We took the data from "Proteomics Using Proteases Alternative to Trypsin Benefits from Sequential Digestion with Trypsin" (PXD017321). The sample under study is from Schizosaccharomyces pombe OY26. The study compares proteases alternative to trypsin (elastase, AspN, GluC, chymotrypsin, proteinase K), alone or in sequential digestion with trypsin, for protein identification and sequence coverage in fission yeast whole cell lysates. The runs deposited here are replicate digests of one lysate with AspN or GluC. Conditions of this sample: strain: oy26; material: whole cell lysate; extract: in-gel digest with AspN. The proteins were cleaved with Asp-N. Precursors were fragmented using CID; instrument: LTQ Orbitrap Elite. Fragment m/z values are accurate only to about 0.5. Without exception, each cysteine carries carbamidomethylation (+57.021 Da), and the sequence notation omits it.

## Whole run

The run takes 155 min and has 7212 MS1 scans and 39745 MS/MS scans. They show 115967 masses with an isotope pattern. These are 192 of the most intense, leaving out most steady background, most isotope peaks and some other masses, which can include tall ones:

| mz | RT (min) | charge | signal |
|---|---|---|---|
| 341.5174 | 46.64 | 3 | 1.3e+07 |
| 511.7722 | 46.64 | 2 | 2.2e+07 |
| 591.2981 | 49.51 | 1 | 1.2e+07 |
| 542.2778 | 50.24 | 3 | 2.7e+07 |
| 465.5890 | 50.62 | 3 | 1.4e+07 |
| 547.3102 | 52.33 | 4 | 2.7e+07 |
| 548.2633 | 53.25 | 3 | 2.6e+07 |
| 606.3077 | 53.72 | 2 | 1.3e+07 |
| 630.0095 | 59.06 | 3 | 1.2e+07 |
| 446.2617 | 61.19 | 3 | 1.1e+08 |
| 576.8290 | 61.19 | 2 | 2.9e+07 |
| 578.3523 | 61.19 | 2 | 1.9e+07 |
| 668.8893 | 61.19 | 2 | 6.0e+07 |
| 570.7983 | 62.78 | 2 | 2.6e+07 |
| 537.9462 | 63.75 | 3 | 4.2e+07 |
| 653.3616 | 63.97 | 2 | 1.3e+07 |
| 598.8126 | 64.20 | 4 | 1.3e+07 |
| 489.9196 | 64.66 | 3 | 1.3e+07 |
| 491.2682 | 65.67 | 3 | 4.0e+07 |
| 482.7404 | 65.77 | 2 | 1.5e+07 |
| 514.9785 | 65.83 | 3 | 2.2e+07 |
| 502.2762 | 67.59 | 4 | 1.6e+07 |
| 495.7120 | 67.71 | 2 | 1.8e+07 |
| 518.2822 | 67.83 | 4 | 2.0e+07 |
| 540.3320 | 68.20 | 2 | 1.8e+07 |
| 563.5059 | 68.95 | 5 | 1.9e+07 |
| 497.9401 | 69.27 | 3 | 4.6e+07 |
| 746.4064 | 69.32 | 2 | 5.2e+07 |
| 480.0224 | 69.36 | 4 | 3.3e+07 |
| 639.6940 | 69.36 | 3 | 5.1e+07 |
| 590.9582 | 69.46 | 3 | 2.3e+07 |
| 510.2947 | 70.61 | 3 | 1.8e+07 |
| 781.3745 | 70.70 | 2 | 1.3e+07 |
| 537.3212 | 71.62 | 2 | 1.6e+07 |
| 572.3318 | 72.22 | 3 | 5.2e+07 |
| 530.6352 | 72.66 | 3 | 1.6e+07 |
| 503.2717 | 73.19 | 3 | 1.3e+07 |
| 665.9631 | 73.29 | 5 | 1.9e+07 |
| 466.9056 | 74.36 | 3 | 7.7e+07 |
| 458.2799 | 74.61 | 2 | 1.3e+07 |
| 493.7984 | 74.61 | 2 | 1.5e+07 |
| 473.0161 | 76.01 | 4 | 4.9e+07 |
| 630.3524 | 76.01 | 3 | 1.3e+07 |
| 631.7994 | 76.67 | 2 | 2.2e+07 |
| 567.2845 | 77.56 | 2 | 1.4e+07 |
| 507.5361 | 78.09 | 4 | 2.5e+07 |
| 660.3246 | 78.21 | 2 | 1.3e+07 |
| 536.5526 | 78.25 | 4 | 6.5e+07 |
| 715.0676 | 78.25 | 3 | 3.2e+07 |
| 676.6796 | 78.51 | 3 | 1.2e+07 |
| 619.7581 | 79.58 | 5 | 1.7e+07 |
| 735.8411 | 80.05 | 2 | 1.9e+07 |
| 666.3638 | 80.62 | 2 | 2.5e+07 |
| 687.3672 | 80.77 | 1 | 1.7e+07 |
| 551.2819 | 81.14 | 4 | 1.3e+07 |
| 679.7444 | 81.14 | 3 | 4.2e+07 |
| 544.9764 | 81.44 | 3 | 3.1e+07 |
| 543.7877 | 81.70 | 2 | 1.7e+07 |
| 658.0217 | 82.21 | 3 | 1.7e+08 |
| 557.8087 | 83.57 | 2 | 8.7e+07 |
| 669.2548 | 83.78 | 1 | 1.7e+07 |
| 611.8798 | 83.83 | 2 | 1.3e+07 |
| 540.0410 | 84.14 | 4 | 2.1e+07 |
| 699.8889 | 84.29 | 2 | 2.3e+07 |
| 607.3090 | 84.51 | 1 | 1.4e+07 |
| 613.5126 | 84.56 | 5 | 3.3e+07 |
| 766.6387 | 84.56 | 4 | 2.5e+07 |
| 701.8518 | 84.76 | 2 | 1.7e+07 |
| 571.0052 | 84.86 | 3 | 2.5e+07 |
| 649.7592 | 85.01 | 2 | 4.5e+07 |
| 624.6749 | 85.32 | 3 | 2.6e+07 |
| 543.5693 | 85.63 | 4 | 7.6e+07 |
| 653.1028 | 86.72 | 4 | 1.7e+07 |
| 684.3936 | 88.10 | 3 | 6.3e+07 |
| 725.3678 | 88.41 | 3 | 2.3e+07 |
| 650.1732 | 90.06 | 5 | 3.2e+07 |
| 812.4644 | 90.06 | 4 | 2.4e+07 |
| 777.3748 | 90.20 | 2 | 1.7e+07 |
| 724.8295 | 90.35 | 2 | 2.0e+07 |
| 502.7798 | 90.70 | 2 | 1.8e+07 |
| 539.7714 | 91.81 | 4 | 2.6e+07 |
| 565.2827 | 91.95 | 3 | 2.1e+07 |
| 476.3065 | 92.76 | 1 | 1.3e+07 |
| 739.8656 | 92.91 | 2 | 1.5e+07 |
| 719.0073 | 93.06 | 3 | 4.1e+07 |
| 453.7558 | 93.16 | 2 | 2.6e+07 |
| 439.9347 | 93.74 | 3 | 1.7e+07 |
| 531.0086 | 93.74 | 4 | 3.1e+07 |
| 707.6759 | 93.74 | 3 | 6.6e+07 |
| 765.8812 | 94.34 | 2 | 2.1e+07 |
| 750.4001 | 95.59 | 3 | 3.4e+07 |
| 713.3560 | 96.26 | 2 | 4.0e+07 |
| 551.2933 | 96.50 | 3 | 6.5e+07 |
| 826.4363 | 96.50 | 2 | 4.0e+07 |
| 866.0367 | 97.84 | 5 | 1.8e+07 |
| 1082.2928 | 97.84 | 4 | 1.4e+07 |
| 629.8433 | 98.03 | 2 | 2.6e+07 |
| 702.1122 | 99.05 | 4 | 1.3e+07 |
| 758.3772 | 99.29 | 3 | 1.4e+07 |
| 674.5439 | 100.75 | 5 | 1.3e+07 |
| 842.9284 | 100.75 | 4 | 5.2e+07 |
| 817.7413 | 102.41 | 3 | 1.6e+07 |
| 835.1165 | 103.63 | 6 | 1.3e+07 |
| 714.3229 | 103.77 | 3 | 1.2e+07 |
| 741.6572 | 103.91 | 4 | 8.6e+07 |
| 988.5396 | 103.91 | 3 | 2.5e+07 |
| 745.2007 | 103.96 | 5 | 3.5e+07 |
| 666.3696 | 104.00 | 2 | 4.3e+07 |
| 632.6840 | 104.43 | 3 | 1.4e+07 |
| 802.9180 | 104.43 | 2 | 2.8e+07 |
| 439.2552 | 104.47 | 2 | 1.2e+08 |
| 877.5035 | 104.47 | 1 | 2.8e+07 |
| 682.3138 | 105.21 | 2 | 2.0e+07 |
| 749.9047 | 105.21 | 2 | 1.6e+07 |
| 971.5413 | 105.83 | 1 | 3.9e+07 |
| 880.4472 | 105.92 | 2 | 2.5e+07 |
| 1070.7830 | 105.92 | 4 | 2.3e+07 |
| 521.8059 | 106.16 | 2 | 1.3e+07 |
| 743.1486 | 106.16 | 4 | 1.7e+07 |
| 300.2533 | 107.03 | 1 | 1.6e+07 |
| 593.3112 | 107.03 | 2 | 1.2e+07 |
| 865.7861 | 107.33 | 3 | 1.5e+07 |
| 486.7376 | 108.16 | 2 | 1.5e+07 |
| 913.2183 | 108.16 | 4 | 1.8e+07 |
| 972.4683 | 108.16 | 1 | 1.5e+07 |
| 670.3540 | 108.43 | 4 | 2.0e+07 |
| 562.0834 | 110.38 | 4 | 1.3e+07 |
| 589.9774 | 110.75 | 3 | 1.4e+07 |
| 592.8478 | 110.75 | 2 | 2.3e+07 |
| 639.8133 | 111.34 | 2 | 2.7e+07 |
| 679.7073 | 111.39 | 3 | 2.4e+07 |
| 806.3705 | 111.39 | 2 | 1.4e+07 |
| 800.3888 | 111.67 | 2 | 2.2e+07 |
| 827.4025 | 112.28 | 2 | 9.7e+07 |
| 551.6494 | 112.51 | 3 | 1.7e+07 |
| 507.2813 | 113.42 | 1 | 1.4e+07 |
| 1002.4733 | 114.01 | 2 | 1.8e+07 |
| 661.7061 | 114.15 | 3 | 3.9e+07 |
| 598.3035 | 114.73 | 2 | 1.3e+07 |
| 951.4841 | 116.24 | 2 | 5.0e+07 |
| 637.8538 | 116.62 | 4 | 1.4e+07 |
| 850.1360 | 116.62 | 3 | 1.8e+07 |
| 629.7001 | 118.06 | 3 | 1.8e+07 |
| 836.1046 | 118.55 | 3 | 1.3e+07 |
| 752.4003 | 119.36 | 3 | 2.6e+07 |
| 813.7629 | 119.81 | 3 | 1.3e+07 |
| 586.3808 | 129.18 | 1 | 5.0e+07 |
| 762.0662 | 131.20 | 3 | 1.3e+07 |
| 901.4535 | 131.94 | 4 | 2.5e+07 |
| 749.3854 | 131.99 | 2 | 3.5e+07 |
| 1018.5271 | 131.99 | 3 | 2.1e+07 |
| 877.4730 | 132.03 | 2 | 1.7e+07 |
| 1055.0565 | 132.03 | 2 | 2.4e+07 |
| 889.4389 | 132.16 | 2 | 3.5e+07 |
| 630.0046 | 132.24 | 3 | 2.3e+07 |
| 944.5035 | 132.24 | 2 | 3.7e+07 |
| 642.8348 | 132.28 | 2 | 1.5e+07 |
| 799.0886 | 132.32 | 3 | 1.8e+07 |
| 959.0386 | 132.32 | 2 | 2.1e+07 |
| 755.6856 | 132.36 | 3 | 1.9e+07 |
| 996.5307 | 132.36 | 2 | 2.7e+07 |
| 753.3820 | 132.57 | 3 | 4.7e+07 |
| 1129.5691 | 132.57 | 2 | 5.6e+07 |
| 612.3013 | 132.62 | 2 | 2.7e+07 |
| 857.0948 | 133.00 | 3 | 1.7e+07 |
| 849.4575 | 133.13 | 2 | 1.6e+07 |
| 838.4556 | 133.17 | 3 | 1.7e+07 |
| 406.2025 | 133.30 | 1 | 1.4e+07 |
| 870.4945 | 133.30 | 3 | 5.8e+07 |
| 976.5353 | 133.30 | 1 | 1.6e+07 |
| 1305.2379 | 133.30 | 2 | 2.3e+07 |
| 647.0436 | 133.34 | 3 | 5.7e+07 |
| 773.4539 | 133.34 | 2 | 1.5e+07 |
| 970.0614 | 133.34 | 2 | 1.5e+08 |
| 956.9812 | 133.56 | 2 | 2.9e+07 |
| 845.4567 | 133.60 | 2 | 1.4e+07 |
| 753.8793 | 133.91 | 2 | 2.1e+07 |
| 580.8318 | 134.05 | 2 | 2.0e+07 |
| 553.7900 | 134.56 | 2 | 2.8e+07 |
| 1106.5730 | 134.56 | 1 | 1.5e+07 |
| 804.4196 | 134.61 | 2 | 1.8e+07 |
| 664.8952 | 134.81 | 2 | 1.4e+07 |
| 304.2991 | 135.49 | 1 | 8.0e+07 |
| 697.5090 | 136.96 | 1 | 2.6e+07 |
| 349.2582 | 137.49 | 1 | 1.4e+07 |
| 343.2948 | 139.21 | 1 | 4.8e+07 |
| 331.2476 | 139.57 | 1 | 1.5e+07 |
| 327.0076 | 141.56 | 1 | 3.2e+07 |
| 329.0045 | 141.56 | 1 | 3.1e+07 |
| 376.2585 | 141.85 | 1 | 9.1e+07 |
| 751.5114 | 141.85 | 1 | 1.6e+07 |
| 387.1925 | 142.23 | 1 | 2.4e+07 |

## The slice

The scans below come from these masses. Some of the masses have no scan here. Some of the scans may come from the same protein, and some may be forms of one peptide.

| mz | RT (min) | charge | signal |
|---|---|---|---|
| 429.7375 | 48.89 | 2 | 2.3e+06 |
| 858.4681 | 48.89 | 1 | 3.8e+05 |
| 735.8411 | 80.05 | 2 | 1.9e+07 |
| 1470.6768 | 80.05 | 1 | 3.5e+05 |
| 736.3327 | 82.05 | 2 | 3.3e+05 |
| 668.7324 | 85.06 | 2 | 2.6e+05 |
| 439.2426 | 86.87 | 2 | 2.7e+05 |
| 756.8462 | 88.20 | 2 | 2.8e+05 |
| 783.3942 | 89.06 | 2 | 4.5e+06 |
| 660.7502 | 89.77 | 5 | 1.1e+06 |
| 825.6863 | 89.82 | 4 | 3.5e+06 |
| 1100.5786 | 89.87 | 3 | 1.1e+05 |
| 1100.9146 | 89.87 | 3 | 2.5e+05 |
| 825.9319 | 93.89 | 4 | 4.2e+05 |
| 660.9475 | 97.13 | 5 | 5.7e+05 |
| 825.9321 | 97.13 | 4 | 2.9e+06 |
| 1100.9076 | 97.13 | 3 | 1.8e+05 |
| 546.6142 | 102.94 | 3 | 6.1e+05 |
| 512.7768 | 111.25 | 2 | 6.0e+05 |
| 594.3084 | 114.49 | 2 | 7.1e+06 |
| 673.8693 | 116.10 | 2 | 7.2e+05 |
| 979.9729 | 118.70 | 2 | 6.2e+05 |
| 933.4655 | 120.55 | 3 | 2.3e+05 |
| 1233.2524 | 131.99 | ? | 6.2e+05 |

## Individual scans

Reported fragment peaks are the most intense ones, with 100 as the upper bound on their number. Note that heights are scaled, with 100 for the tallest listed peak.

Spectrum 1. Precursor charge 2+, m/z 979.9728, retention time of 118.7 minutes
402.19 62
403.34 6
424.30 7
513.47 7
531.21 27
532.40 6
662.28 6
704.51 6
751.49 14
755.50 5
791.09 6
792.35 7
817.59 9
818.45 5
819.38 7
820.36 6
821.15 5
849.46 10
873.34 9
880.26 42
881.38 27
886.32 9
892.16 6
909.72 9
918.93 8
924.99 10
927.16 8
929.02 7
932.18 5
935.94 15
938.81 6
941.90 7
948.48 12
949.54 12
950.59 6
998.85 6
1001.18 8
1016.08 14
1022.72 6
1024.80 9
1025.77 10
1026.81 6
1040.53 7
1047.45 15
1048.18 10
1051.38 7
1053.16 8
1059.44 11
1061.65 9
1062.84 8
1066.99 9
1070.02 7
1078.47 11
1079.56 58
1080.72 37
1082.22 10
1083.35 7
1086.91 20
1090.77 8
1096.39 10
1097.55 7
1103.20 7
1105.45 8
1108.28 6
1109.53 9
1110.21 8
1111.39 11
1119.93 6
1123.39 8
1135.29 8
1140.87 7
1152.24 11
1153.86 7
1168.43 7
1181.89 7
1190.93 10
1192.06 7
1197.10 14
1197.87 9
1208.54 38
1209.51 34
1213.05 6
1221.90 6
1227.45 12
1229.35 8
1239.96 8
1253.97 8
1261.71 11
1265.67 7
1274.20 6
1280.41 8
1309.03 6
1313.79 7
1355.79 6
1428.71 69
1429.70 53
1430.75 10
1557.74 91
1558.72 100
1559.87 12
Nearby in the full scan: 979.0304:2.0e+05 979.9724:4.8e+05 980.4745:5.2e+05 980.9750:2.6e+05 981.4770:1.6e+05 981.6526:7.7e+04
Best match: DFLLDKSFIEGYEPSQA
Est. probability: 99%
Assigned peaks: y4+ (402.19); y4+ M+1 (403.34); y5+ (531.21); y5+ M+1 (532.40); y14++ (792.35); b7+ (819.38); y8+ (880.26); y8+ M+1 (881.38); b8-H2O+ (948.48); b9-H2O+ (1061.65); b9+ (1079.56); b9+ M+1 (1080.72); y10-NH3+ (1123.39); b10+ (1208.54); b10+ M+1 (1209.51); y11+ (1227.45); b11+ (1265.67); b12+ (1428.71); b12+ M+1 (1429.70); b13+ (1557.74); b13+ M+1 (1558.72)

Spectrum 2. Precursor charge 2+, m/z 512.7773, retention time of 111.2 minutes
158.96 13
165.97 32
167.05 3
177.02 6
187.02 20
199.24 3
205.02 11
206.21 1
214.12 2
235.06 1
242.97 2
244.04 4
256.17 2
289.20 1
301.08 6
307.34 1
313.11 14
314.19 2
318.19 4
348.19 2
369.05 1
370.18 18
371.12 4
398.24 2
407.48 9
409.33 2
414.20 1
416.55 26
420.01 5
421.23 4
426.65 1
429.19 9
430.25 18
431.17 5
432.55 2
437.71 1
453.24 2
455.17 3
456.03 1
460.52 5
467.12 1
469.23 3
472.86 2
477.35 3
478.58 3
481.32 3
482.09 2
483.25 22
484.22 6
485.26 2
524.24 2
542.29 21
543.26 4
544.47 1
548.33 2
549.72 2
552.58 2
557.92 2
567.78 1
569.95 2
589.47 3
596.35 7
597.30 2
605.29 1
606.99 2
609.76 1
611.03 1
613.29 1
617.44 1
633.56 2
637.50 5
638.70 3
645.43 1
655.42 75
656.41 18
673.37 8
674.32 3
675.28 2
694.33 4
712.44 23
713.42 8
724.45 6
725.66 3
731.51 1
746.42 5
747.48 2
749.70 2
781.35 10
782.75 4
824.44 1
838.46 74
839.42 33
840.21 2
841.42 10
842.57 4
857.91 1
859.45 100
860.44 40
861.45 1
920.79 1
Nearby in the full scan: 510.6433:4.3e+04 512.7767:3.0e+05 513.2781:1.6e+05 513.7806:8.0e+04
Best match: DAGGKILGFF
Est. probability: 99%
Assigned peaks: a2+ (158.96); y1+ (165.97); b2+ (187.02); b3+ (244.04); b4+ (301.08); y2+ (313.11); y3+ (370.18); y3+ M+1 (371.12); b5+ (429.19); b9++ (430.25); y4+ (483.25); y4+ M+1 (484.22); b6+ (542.29); b6+ M+1 (543.26); y5+ (596.35); y5+ M+1 (597.30); b7+ (655.42); b7+ M+1 (656.41); b8-H2O+ (694.33); b8+ (712.44); b8+ M+1 (713.42); y6+ (724.45); y7+ (781.35); y8+ (838.46); y8+ M+1 (839.42); b9-H2O+ (841.42); b9+ (859.45); b9+ M+1 (860.44)

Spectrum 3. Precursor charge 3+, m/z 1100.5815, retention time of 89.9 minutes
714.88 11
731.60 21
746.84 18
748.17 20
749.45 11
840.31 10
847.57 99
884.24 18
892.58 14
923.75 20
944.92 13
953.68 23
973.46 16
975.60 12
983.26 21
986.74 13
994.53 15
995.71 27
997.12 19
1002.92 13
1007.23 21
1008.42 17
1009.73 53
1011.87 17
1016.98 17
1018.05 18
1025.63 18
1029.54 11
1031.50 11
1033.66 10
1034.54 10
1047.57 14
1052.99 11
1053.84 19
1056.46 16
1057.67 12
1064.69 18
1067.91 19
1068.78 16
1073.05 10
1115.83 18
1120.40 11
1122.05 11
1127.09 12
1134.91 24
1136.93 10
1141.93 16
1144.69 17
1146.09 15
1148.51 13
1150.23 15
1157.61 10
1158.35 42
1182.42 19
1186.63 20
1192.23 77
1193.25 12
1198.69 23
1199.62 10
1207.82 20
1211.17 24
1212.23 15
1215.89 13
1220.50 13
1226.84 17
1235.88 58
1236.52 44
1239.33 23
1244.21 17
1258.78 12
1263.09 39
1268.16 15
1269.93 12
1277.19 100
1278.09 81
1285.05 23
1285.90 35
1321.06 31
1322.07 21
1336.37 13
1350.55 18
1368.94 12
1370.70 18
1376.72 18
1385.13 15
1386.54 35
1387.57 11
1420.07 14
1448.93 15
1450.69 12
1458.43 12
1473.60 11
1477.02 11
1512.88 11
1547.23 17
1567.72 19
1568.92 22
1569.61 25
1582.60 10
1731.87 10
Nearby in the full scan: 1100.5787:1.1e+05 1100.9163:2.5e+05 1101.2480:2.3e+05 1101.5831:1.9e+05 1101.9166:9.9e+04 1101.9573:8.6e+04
Best match: DAVVFKAVGVAPDTAKYPNGARWYKQIATY
Est. probability: 90%
Assigned peaks: y19++ (1122.05); y20++ (1157.61); b23++ (1207.82); y22++ (1235.88); y24++ (1321.06); b14+ (1370.70); y26++ (1458.43); y13+ (1567.72); y13+ M+1 (1568.92)

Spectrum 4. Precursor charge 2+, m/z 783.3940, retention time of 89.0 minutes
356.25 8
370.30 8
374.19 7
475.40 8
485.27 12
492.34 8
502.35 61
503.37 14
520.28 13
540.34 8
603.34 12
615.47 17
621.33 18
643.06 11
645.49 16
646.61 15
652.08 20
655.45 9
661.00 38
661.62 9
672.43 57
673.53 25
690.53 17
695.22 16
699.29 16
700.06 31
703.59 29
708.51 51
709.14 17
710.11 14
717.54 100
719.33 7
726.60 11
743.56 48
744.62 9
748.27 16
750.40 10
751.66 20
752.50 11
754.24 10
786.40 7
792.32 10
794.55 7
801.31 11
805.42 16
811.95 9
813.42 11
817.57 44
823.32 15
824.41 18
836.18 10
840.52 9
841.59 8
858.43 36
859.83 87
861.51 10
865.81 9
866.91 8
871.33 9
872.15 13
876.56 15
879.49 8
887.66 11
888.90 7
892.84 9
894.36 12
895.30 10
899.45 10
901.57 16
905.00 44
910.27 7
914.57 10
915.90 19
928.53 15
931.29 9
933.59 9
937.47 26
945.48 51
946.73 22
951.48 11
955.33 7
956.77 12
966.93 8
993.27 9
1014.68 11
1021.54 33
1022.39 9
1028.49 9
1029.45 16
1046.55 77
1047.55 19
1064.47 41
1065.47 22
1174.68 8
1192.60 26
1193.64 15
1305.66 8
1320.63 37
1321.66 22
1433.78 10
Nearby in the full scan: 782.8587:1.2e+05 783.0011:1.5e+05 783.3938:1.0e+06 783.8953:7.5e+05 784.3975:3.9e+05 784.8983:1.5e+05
Best match: GFSDLTSDAGLKQLN
Est. probability: 99%
Assigned peaks: y3-H2O+ (356.25); y3+ (374.19); y4-NH3+ (485.27); a5+ (492.34); y4+ (502.35); y4+ M+1 (503.37); b5+ (520.28); b6-H2O+ (603.34); y5+ (615.47); b6+ (621.33); b13++ (661.00); y6+ (672.43); y6+ M+1 (673.53); b14++ (717.54); y7+ (743.56); y7+ M+1 (744.62); b8-H2O+ (805.42); b8+ (823.32); y8-H2O+ (840.52); y8+ (858.43); b9+ (894.36); y9-NH3+ (928.53); y9+ (945.48); b10+ (951.48); y10+ (1046.55); y10+ M+1 (1047.55); b11+ (1064.47); b11+ M+1 (1065.47); b12-H2O+ (1174.68); b12+ (1192.60); b12+ M+1 (1193.64); b13+ (1320.63); b13+ M+1 (1321.66); b14+ (1433.78)

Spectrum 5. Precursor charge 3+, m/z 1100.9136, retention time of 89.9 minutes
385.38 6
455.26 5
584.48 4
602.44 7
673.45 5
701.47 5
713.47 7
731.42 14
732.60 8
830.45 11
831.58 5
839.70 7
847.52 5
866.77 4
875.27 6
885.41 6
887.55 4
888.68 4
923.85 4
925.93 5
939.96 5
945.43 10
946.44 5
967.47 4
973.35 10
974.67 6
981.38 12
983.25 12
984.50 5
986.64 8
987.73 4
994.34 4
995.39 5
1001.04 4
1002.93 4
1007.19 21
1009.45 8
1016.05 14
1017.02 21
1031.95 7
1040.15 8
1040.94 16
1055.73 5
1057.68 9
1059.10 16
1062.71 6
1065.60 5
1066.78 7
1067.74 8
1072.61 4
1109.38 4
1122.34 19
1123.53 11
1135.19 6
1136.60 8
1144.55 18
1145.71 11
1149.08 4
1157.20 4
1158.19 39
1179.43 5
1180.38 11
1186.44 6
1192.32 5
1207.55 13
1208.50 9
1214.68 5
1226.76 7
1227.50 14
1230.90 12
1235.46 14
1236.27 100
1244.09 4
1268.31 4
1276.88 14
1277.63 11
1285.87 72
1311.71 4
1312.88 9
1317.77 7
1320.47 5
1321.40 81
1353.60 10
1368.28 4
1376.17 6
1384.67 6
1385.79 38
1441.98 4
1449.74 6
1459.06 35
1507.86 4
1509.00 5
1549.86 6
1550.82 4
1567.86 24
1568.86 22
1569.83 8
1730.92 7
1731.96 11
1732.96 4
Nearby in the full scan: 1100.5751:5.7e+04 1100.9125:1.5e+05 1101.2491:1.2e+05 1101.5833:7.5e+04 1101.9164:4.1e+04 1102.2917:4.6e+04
Best match: DAVVFKAVGVAPDTAKYPNGARWYKQIATY isolated at M+1
Est. probability: 75%
Other possibilities: DAVVFKAVGVAPDTAKYPN(deam)GARWYKQIATY (25%)
The 1 Da shift has two readings: isotope or deamidation.
Assigned peaks, taking the likeliest candidate: b4+ (385.38); b7+ (731.42); b7+ M+1 (732.60); b8+ (830.45); b8+ M+1 (831.58); b9+ (887.55); b26+++ (945.43); b27+++ (983.25); b10+ (986.64); b10+ M+1 (987.73); y17++ (1016.05); b11+ (1057.68); y8+ (1072.61); y19++ (1122.34); b12-H2O+ (1136.60); b23++ or y21++ (1207.55); y22++ (1235.46); b25++ or b14-NH3+ (1353.60); y25++ (1384.67); y27++ (1507.86); y13-H2O+ (1549.86); y13+ (1567.86); y13+ M+1 (1568.86); y14+ (1730.92)

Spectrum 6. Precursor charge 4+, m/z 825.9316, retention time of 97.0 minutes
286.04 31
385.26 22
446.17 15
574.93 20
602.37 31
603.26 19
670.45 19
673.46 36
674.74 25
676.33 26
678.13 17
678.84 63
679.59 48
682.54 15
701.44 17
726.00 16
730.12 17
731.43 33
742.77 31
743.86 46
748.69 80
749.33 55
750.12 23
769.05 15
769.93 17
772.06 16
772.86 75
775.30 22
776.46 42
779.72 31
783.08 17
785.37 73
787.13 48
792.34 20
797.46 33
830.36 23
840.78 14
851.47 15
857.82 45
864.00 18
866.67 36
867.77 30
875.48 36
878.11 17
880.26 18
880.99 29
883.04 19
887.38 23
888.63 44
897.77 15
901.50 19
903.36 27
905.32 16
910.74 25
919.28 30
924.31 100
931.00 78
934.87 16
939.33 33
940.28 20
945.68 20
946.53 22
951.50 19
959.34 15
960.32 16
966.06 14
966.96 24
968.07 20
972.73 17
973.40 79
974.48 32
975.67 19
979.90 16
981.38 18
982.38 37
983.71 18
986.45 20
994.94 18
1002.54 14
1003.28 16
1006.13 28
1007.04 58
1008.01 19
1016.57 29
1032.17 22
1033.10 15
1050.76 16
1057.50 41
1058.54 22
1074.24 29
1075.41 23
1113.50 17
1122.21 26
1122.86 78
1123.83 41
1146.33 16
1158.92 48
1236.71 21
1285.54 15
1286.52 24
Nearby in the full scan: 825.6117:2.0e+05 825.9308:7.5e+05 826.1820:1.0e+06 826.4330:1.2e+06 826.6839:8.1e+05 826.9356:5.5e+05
Best match: DAVVFKAVGVAPDTAKYPN(deam)GARWYKQIATY
Est. probability: 85%
Assigned peaks: b3+ (286.04); b4+ (385.26); b7+ (731.43); b22+++ (743.86); b16++ (785.37); b8+ (830.36); y23+++ or b17-H2O++ (857.82); y14++ or b17++ (866.67); b9+ (887.38); y16++ (966.06); b19++ (973.40); b10+ (986.45); b28+++ (1007.04); y17++ (1016.57); b11+ (1057.50); b11+ M+1 (1058.54); y18++ (1074.24); y19++ (1122.86)

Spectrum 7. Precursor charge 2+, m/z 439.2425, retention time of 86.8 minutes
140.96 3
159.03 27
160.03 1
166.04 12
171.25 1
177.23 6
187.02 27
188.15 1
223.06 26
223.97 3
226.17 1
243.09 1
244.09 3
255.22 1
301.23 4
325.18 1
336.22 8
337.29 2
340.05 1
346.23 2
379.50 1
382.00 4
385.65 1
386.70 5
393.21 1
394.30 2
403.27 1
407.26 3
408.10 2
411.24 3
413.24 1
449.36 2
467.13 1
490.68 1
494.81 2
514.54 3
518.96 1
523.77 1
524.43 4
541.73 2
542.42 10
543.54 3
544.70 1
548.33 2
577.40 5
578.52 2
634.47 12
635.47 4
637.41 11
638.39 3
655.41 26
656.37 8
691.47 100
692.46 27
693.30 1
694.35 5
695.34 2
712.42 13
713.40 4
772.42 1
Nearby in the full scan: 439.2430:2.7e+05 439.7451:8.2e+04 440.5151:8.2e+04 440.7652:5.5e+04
Relative to scan 2, this peptide measures about 147.07 Da lighter. Recurring here: that scan's b2+, b3+, b4+, b6+, b7+, b8+ and y1+. Moved by the same mass: that scan's y3+ to 223.06 (y2+ here), y4+ to 336.22 (y3+ here), y5+ to 449.36 (y4+ here), y6+ to 577.40 (y5+ here), y7+ to 634.47 (y6+ here).
Best match: DAGGKILGF
Est. probability: 99%
Assigned peaks: a2+ (159.03); y1+ (166.04); b2+ (187.02); y2+ (223.06); b3+ (244.09); b4+ (301.23); y3+ (336.22); y8++ (382.00); b5-H2O+ (411.24); y4+ (449.36); b6-H2O+ (524.43); b6+ (542.42); b6+ M+1 (543.54); y5+ (577.40); y5+ M+1 (578.52); y6+ (634.47); y6+ M+1 (635.47); b7-H2O+ (637.41); b7+ (655.41); b7+ M+1 (656.37); y7+ (691.47); y7+ M+1 (692.46); b8-H2O+ (694.35); b8+ (712.42); b8+ M+1 (713.40)

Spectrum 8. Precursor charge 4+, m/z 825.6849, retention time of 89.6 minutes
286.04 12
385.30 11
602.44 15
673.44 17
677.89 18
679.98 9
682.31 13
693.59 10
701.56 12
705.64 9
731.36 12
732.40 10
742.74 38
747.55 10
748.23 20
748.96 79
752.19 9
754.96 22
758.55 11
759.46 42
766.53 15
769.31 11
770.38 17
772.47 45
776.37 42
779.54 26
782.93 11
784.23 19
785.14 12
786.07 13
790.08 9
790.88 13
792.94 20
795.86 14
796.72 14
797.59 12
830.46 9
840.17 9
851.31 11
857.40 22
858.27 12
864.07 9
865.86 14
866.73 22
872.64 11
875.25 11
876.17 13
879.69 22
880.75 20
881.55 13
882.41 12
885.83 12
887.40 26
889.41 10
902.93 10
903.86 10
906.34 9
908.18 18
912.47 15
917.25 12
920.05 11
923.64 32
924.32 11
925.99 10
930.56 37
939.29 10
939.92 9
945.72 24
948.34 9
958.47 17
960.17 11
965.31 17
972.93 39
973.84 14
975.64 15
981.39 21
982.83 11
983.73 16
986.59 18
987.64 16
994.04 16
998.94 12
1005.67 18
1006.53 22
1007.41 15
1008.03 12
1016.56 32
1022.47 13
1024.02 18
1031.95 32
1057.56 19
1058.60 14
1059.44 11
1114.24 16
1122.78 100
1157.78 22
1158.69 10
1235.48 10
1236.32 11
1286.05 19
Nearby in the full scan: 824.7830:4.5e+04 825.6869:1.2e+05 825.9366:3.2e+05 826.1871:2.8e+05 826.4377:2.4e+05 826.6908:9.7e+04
Against scan 6, this peptide measures about 0.99 Da lighter. Shared peaks include that scan's b3+, b4+, b7+, b8+, b9+, b10+ and b11+.
Best match: DAVVFKAVGVAPDTAKYPNGARWYKQIATY
Est. probability: 99%
Assigned peaks: b3+ (286.04); b4+ (385.30); b7+ (731.36); y20+++ (772.47); b16-H2O++ (776.37); b8+ (830.46); b9+ (887.40); y25+++ (923.64); b19++ or y26+++ (972.93); b10+ (986.59); b11+ (1057.56); b11+ M+1 (1058.60); y20++ (1157.78)

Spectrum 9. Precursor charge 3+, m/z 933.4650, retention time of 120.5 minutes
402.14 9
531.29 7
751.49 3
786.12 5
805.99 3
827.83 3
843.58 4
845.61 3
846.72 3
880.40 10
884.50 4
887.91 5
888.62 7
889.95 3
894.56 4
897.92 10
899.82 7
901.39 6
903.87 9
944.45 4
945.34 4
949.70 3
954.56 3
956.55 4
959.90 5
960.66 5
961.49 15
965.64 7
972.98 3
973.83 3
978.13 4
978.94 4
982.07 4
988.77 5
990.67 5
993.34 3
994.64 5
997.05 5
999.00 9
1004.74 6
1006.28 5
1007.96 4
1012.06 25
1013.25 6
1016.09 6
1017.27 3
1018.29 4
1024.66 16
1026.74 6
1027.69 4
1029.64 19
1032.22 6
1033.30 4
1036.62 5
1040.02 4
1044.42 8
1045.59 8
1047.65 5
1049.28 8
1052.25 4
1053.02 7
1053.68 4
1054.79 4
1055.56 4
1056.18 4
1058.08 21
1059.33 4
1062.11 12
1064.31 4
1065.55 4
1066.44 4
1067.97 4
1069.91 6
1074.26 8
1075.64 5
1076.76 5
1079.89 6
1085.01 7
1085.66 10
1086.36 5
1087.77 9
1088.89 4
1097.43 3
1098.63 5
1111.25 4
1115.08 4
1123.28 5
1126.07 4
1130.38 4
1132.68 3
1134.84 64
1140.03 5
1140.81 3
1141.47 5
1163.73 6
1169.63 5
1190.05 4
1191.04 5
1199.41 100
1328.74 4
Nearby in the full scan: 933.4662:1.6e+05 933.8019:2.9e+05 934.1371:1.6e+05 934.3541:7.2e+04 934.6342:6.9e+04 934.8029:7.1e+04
Against scan 1, this peptide measures about 839.44 Da heavier. Recurring here: that scan's y4+, y5+ and y8+.
Best match: DAGLKQLNDFLLDKSFIEGYEPSQA
Est. probability: 90%
Assigned peaks: y4+ (402.14); y5+ (531.29); y7+ (751.49); y8+ (880.40); b16++ or b24+++ (903.87); b18++ (1024.66); b19-H2O++ or b19-NH3++ (1044.42); b20++ (1134.84); b21++ (1199.41); b12+ (1328.74)

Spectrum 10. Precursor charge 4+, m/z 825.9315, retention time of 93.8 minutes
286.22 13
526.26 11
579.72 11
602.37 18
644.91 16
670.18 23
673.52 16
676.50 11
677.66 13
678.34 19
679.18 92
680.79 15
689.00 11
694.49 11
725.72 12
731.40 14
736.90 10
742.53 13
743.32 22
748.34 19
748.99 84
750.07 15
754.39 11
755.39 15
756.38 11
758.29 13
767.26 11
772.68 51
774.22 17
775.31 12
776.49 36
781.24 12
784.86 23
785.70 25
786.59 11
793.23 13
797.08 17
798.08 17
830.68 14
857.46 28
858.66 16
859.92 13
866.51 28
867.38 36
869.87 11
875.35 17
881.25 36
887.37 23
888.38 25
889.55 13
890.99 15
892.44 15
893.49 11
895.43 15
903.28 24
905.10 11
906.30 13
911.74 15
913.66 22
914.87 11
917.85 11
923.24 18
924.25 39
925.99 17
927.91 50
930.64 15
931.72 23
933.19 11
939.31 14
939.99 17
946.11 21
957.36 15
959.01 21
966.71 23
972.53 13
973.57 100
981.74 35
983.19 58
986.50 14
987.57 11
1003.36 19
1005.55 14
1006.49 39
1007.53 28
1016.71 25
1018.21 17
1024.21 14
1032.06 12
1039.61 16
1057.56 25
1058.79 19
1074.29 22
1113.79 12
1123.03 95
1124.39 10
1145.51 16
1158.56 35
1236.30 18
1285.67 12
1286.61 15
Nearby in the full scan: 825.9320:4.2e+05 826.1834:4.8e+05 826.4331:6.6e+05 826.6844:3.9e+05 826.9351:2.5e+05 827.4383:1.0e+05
Best match: DAVVFKAVGVAPDTAKYPN(deam)GARWYKQIATY
Est. probability: 45%
Other possibilities: DAVVFKAVGVAPDTAKYPNGARWYKQ(deam)IATY (25%)
These differ only in where the modification sits.
Assigned peaks, taking the likeliest candidate: b3+ (286.22); y11++ (679.18); b7+ (731.40); y19+++ (748.99); y20+++ (772.68); b16-H2O++ (776.49); b16++ (785.70); b17++ (867.38); y24+++ (881.25); b9+ (887.37); y25+++ (924.25); y15++ (930.64); b27+++ (983.19); b10+ (986.50); b10+ M+1 (987.57); y17++ (1016.71); b11-H2O+ (1039.61); b11+ (1057.56); y18++ (1074.29); y19++ (1123.03); y20++ (1158.56); y22++ (1236.30); y23++ (1285.67)

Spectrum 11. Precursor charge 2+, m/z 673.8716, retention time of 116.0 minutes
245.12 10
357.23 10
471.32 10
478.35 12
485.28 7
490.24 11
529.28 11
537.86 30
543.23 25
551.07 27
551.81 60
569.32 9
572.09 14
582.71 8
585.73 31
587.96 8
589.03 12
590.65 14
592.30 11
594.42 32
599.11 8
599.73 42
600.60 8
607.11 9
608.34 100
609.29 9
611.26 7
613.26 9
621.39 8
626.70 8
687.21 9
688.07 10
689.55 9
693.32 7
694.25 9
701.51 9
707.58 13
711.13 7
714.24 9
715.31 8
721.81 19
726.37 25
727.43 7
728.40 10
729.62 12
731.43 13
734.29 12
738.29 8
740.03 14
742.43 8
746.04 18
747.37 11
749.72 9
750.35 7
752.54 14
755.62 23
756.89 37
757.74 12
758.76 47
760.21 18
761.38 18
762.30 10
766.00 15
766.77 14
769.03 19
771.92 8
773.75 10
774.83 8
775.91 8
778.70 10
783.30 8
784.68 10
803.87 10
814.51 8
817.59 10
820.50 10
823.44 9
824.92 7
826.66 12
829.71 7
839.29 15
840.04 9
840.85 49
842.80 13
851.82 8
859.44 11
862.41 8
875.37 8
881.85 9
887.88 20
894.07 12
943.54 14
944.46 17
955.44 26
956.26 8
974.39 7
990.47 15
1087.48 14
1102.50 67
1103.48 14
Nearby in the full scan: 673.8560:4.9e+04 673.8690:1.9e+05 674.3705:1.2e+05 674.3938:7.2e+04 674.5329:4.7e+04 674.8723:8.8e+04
Best match: DAGLKQLNDFLL
Est. probability: 99%
Assigned peaks: y2+ (245.12); b4+ (357.23); b5+ (485.28); b10++ (551.81); b11++ (608.34); b6+ (613.26); y5+ (621.39); b7+ (726.37); b7+ M+1 (727.43); y6+ (734.29); y7+ (862.41); b9+ (955.44); b9+ M+1 (956.26); y8+ (990.47); b10+ (1102.50); b10+ M+1 (1103.48)

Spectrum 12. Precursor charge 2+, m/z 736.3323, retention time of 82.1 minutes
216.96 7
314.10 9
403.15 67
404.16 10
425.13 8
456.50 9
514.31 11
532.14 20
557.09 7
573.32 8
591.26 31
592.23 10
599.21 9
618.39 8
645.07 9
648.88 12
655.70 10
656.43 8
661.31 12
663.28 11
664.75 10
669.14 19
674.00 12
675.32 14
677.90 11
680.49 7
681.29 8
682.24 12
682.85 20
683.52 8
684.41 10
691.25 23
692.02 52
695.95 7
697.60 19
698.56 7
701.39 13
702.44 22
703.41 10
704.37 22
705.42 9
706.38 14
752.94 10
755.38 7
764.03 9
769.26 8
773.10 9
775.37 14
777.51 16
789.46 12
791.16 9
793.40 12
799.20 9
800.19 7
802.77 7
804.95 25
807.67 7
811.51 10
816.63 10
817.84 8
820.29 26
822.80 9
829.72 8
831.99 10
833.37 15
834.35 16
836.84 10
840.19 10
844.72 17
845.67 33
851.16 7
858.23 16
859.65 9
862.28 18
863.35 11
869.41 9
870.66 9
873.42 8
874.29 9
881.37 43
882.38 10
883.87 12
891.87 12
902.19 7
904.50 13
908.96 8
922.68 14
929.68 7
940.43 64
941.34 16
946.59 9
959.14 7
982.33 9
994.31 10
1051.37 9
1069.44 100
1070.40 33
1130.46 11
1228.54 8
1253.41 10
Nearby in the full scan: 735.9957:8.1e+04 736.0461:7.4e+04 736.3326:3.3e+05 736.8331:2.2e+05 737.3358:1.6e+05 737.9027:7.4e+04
Best match: DKSFIEGYEPSQ(deam)A
Est. probability: 95%
Assigned peaks: b3-NH3+ (314.10); y4+ (403.15); y4+ M+1 (404.16); y5+ (532.14); b5-H2O+ (573.32); b5+ (591.26); b5+ M+1 (592.23); b12++ (692.02); y8+ (881.37); y8+ M+1 (882.38); b8+ (940.43); b8+ M+1 (941.34); y9+ (994.31); b9-H2O+ (1051.37); b9+ (1069.44); b9+ M+1 (1070.40); y11+ (1228.54)

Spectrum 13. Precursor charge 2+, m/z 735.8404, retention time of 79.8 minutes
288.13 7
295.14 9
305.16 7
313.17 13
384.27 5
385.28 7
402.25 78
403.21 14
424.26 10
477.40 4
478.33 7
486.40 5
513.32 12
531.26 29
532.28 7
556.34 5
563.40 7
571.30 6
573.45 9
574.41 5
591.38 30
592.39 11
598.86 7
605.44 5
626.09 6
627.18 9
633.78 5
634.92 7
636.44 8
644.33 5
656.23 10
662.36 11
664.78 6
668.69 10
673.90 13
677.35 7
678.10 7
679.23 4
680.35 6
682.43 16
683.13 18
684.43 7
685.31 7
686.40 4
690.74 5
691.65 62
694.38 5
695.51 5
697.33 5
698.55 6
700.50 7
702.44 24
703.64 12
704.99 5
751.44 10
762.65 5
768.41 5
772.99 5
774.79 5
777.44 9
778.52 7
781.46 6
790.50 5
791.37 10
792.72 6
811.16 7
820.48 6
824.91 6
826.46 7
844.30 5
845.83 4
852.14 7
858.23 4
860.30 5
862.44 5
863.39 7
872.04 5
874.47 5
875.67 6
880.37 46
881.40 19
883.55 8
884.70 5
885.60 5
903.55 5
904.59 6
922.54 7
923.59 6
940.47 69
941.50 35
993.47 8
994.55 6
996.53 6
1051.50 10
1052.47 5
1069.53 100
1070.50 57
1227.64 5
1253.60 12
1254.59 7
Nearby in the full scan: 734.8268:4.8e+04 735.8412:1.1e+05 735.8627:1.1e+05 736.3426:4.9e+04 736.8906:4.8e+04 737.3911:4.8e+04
Against scan 12, this peptide measures about 0.98 Da lighter. Shared peaks include that scan's b5+, b8+, b9+ and b12++.
Best match: DKSFIEGYEPSQA
Est. probability: 99%
Assigned peaks: y3-NH3+ (288.13); y3+ (305.16); b3-H2O+ (313.17); y4-H2O+ (384.27); y4-NH3+ (385.28); y4+ (402.25); y4+ M+1 (403.21); b4+ (478.33); y5-H2O+ (513.32); y5+ (531.26); y5+ M+1 (532.28); a5+ (563.40); b5-H2O+ (573.45); b5+ (591.38); b5+ M+1 (592.39); y6-NH3+ (677.35); b12++ (691.65); y6+ (694.38); b6-H2O+ (702.44); b6-H2O+ M+1 (703.64); y7+ (751.44); b7+ (777.44); y8-H2O+ (862.44); y8-NH3+ (863.39); y8+ (880.37); y8+ M+1 (881.40); b8-H2O+ (922.54); b8+ (940.47); b8+ M+1 (941.50); y9+ (993.47); y9+ M+1 (994.55); b9-H2O+ (1051.50); b9+ (1069.53); b9+ M+1 (1070.50); y11+ (1227.64); b11+ (1253.60); b11+ M+1 (1254.59)

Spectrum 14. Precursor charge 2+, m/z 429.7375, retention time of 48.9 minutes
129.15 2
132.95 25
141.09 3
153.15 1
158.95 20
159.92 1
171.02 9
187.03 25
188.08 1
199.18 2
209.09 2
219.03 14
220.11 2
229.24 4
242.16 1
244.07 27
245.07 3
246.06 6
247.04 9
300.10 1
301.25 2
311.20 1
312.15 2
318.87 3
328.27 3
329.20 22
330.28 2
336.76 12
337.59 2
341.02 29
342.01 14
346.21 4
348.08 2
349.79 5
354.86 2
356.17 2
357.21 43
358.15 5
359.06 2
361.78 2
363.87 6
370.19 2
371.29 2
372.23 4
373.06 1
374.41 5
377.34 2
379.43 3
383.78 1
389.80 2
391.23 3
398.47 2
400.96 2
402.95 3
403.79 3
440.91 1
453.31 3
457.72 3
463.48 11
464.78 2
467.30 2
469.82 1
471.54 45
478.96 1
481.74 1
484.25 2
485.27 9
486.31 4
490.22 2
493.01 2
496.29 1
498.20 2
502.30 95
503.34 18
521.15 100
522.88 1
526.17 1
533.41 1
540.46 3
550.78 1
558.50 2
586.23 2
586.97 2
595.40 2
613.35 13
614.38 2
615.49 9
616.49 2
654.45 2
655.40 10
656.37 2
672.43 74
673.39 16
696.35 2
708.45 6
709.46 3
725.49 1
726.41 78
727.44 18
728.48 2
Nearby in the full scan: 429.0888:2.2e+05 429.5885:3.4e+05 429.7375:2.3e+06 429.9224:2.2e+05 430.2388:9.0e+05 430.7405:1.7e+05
Against scan 11, the neutral mass is about 488.27 Da lighter. Shared peaks include that scan's b4+, b5+, b6+ and b7+. Shifted by that mass: that scan's y5+ to 132.95 (y1+ here), y6+ to 246.06 (y2+ here), y8+ to 502.30 (y4+ here).
Best match: DAGLKQLN
Est. probability: 99%
Assigned peaks: y1+ (132.95); a2+ (158.95); b2+ (187.03); b3+ (244.07); y2+ (246.06); a4+ (329.20); y6++ (336.76); y3-H2O+ (356.17); b4+ (357.21); b4+ M+1 (358.15); y7++ (372.23); b5-H2O+ (467.30); b5+ (485.27); y4+ (502.30); y4+ M+1 (503.34); b6+ (613.35); b6+ M+1 (614.38); y5+ (615.49); y5+ M+1 (616.49); y6-NH3+ (655.40); y6-NH3+ M+1 (656.37); y6+ (672.43); y6+ M+1 (673.39); b7-H2O+ (708.45); b7+ (726.41); b7+ M+1 (727.44)

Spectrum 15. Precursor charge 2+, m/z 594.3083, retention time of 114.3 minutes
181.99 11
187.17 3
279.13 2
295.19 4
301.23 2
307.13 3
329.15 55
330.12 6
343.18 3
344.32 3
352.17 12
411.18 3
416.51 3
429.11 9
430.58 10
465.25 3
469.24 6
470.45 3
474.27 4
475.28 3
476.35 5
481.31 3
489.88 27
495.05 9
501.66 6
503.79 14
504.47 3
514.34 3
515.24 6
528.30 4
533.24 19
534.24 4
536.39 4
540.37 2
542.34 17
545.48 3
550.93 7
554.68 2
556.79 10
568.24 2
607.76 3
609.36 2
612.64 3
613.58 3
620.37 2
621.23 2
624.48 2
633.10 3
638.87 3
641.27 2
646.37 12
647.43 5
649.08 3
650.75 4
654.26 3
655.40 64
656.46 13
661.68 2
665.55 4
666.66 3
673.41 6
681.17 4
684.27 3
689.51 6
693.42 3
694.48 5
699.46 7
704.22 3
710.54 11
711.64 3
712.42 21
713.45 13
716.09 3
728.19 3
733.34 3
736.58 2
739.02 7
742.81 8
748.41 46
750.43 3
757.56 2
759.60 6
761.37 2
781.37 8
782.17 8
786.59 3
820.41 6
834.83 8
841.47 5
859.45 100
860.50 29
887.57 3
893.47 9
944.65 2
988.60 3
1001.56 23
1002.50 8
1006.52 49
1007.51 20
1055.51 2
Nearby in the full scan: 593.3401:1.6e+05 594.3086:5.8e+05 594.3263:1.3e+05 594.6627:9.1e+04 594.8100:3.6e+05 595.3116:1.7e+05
Compared with scan 2, this peptide measures about 163.06 Da heavier. Shared peaks include that scan's b2+, b5+, b6+, b7+, b8+ and b9+. Shifted by that mass: that scan's y1+ to 329.15 (y2+ here), y2+ to 476.35 (y3+ here), y3+ to 533.24 (y4+ here), y4+ to 646.37 (y5+ here), y6+ to 887.57 (y7+ here).
Best match: DAGGKILGFFY
Est. probability: 99%
Assigned peaks: y1+ (181.99); b2+ (187.17); y2+ (329.15); b5-H2O+ (411.18); b5+ (429.11); y3+ (476.35); b10++ (503.79); y4-H2O+ (515.24); y4+ (533.24); y4+ M+1 (534.24); b6+ (542.34); y5+ (646.37); y5+ M+1 (647.43); b7+ (655.40); b7+ M+1 (656.46); b8-H2O+ (694.48); b8+ (712.42); b9-H2O+ (841.47); b9+ (859.45); b9+ M+1 (860.50); y7+ (887.57); b10-H2O+ (988.60); y9+ (1001.56); y9+ M+1 (1002.50); b10+ (1006.52); b10+ M+1 (1007.51)

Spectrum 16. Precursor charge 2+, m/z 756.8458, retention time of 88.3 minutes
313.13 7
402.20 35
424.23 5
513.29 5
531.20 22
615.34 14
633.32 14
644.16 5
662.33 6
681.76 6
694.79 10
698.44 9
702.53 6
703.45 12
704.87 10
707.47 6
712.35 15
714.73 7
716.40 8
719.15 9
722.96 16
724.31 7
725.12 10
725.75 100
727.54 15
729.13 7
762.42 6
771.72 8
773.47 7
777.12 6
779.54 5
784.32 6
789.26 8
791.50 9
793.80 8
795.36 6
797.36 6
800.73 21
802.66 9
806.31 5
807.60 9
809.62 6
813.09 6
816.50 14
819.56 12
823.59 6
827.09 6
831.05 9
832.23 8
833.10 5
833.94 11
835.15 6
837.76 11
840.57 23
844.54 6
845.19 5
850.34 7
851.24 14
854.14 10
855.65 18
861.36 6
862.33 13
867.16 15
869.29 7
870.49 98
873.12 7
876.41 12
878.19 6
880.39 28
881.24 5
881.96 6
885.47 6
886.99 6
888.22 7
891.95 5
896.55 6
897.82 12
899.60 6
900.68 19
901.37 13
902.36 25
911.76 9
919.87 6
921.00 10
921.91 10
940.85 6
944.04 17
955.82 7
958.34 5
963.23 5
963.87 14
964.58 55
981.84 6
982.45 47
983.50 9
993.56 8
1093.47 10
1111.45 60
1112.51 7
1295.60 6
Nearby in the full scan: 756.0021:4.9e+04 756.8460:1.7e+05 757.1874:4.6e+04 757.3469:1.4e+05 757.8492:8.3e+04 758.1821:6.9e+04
Against scan 13, the neutral mass is about 42.01 Da heavier. Recurring here: scan 13's y4+, y5+, y8+ and y9+. Moved by the same mass, divided by the ion's charge: scan 13's b5+ to 633.32, b8+ to 982.45, b9+ to 1111.45, b11+ to 1295.60, b12++ to 712.35.
Best match: (ac)-DKSFIEGYEPSQA
Est. probability: 80%
Assigned peaks: y4+ (402.20); y5-H2O+ (513.29); y5+ (531.20); b5-H2O+ (615.34); b5+ (633.32); b12++ (712.35); b6+ (762.42); y8-H2O+ (862.33); y8+ (880.39); y8+ M+1 (881.24); b8+ (982.45); b8+ M+1 (983.50); y9+ (993.56); b9-H2O+ (1093.47); b9+ (1111.45); b9+ M+1 (1112.51); b11+ (1295.60)

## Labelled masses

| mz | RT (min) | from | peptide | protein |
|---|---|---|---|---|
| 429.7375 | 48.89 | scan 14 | DAGLKQLN | tef5 |
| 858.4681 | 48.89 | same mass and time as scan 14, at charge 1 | DAGLKQLN | tef5 |
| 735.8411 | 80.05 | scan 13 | DKSFIEGYEPSQA | tef5 |
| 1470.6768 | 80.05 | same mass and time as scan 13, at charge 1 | DKSFIEGYEPSQA | tef5 |
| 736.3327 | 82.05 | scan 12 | DKSFIEGYEPSQ(deam)A | tef5 |
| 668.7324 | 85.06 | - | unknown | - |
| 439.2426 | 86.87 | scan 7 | DAGGKILGF | rps2201 |
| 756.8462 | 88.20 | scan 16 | (ac)-DKSFIEGYEPSQA (uncertain) | tef5, if the peptide is right |
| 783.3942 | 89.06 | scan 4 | GFSDLTSDAGLKQLN | tef5 |
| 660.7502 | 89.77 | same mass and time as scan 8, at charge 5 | DAVVFKAVGVAPDTAKYPNGARWYKQIATY | tef5 |
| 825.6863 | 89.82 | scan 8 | DAVVFKAVGVAPDTAKYPNGARWYKQIATY | tef5 |
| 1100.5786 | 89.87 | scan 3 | DAVVFKAVGVAPDTAKYPNGARWYKQIATY | tef5 |
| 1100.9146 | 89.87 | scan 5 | DAVVFKAVGVAPDTAKYPNGARWYKQIATY isolated at M+1 (uncertain) | tef5 |
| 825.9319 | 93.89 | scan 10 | DAVVFKAVGVAPDTAKYPN(deam)GARWYKQIATY (only a guess) | tef5, if the peptide is right |
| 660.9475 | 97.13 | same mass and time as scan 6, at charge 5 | DAVVFKAVGVAPDTAKYPN(deam)GARWYKQIATY | tef5 |
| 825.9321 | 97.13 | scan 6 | DAVVFKAVGVAPDTAKYPN(deam)GARWYKQIATY | tef5 |
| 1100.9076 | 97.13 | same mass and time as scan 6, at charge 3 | DAVVFKAVGVAPDTAKYPN(deam)GARWYKQIATY | tef5 |
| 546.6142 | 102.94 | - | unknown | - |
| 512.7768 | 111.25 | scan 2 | DAGGKILGFF | rps2201 |
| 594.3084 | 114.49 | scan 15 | DAGGKILGFFY | rps2201 |
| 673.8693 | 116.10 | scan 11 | DAGLKQLNDFLL | tef5 |
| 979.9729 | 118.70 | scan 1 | DFLLDKSFIEGYEPSQA | tef5 |
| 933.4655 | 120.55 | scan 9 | DAGLKQLNDFLLDKSFIEGYEPSQA | tef5 |
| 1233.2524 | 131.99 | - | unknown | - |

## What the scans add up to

- Scans 1, 3, 4, 5, 6, 8, 9, 11, 12, 13 and 14: 7 peptides of Elongation factor 1-beta (tef5, O74173). These scans cover residues 2-63 of its 214 residues. Scans 10 and 16 may belong here too.
- Scans 2, 7 and 15: 3 peptides of Small ribosomal subunit protein uS8A (rps2201, P0CT58). These scans cover residues 120-130 of its 130 residues.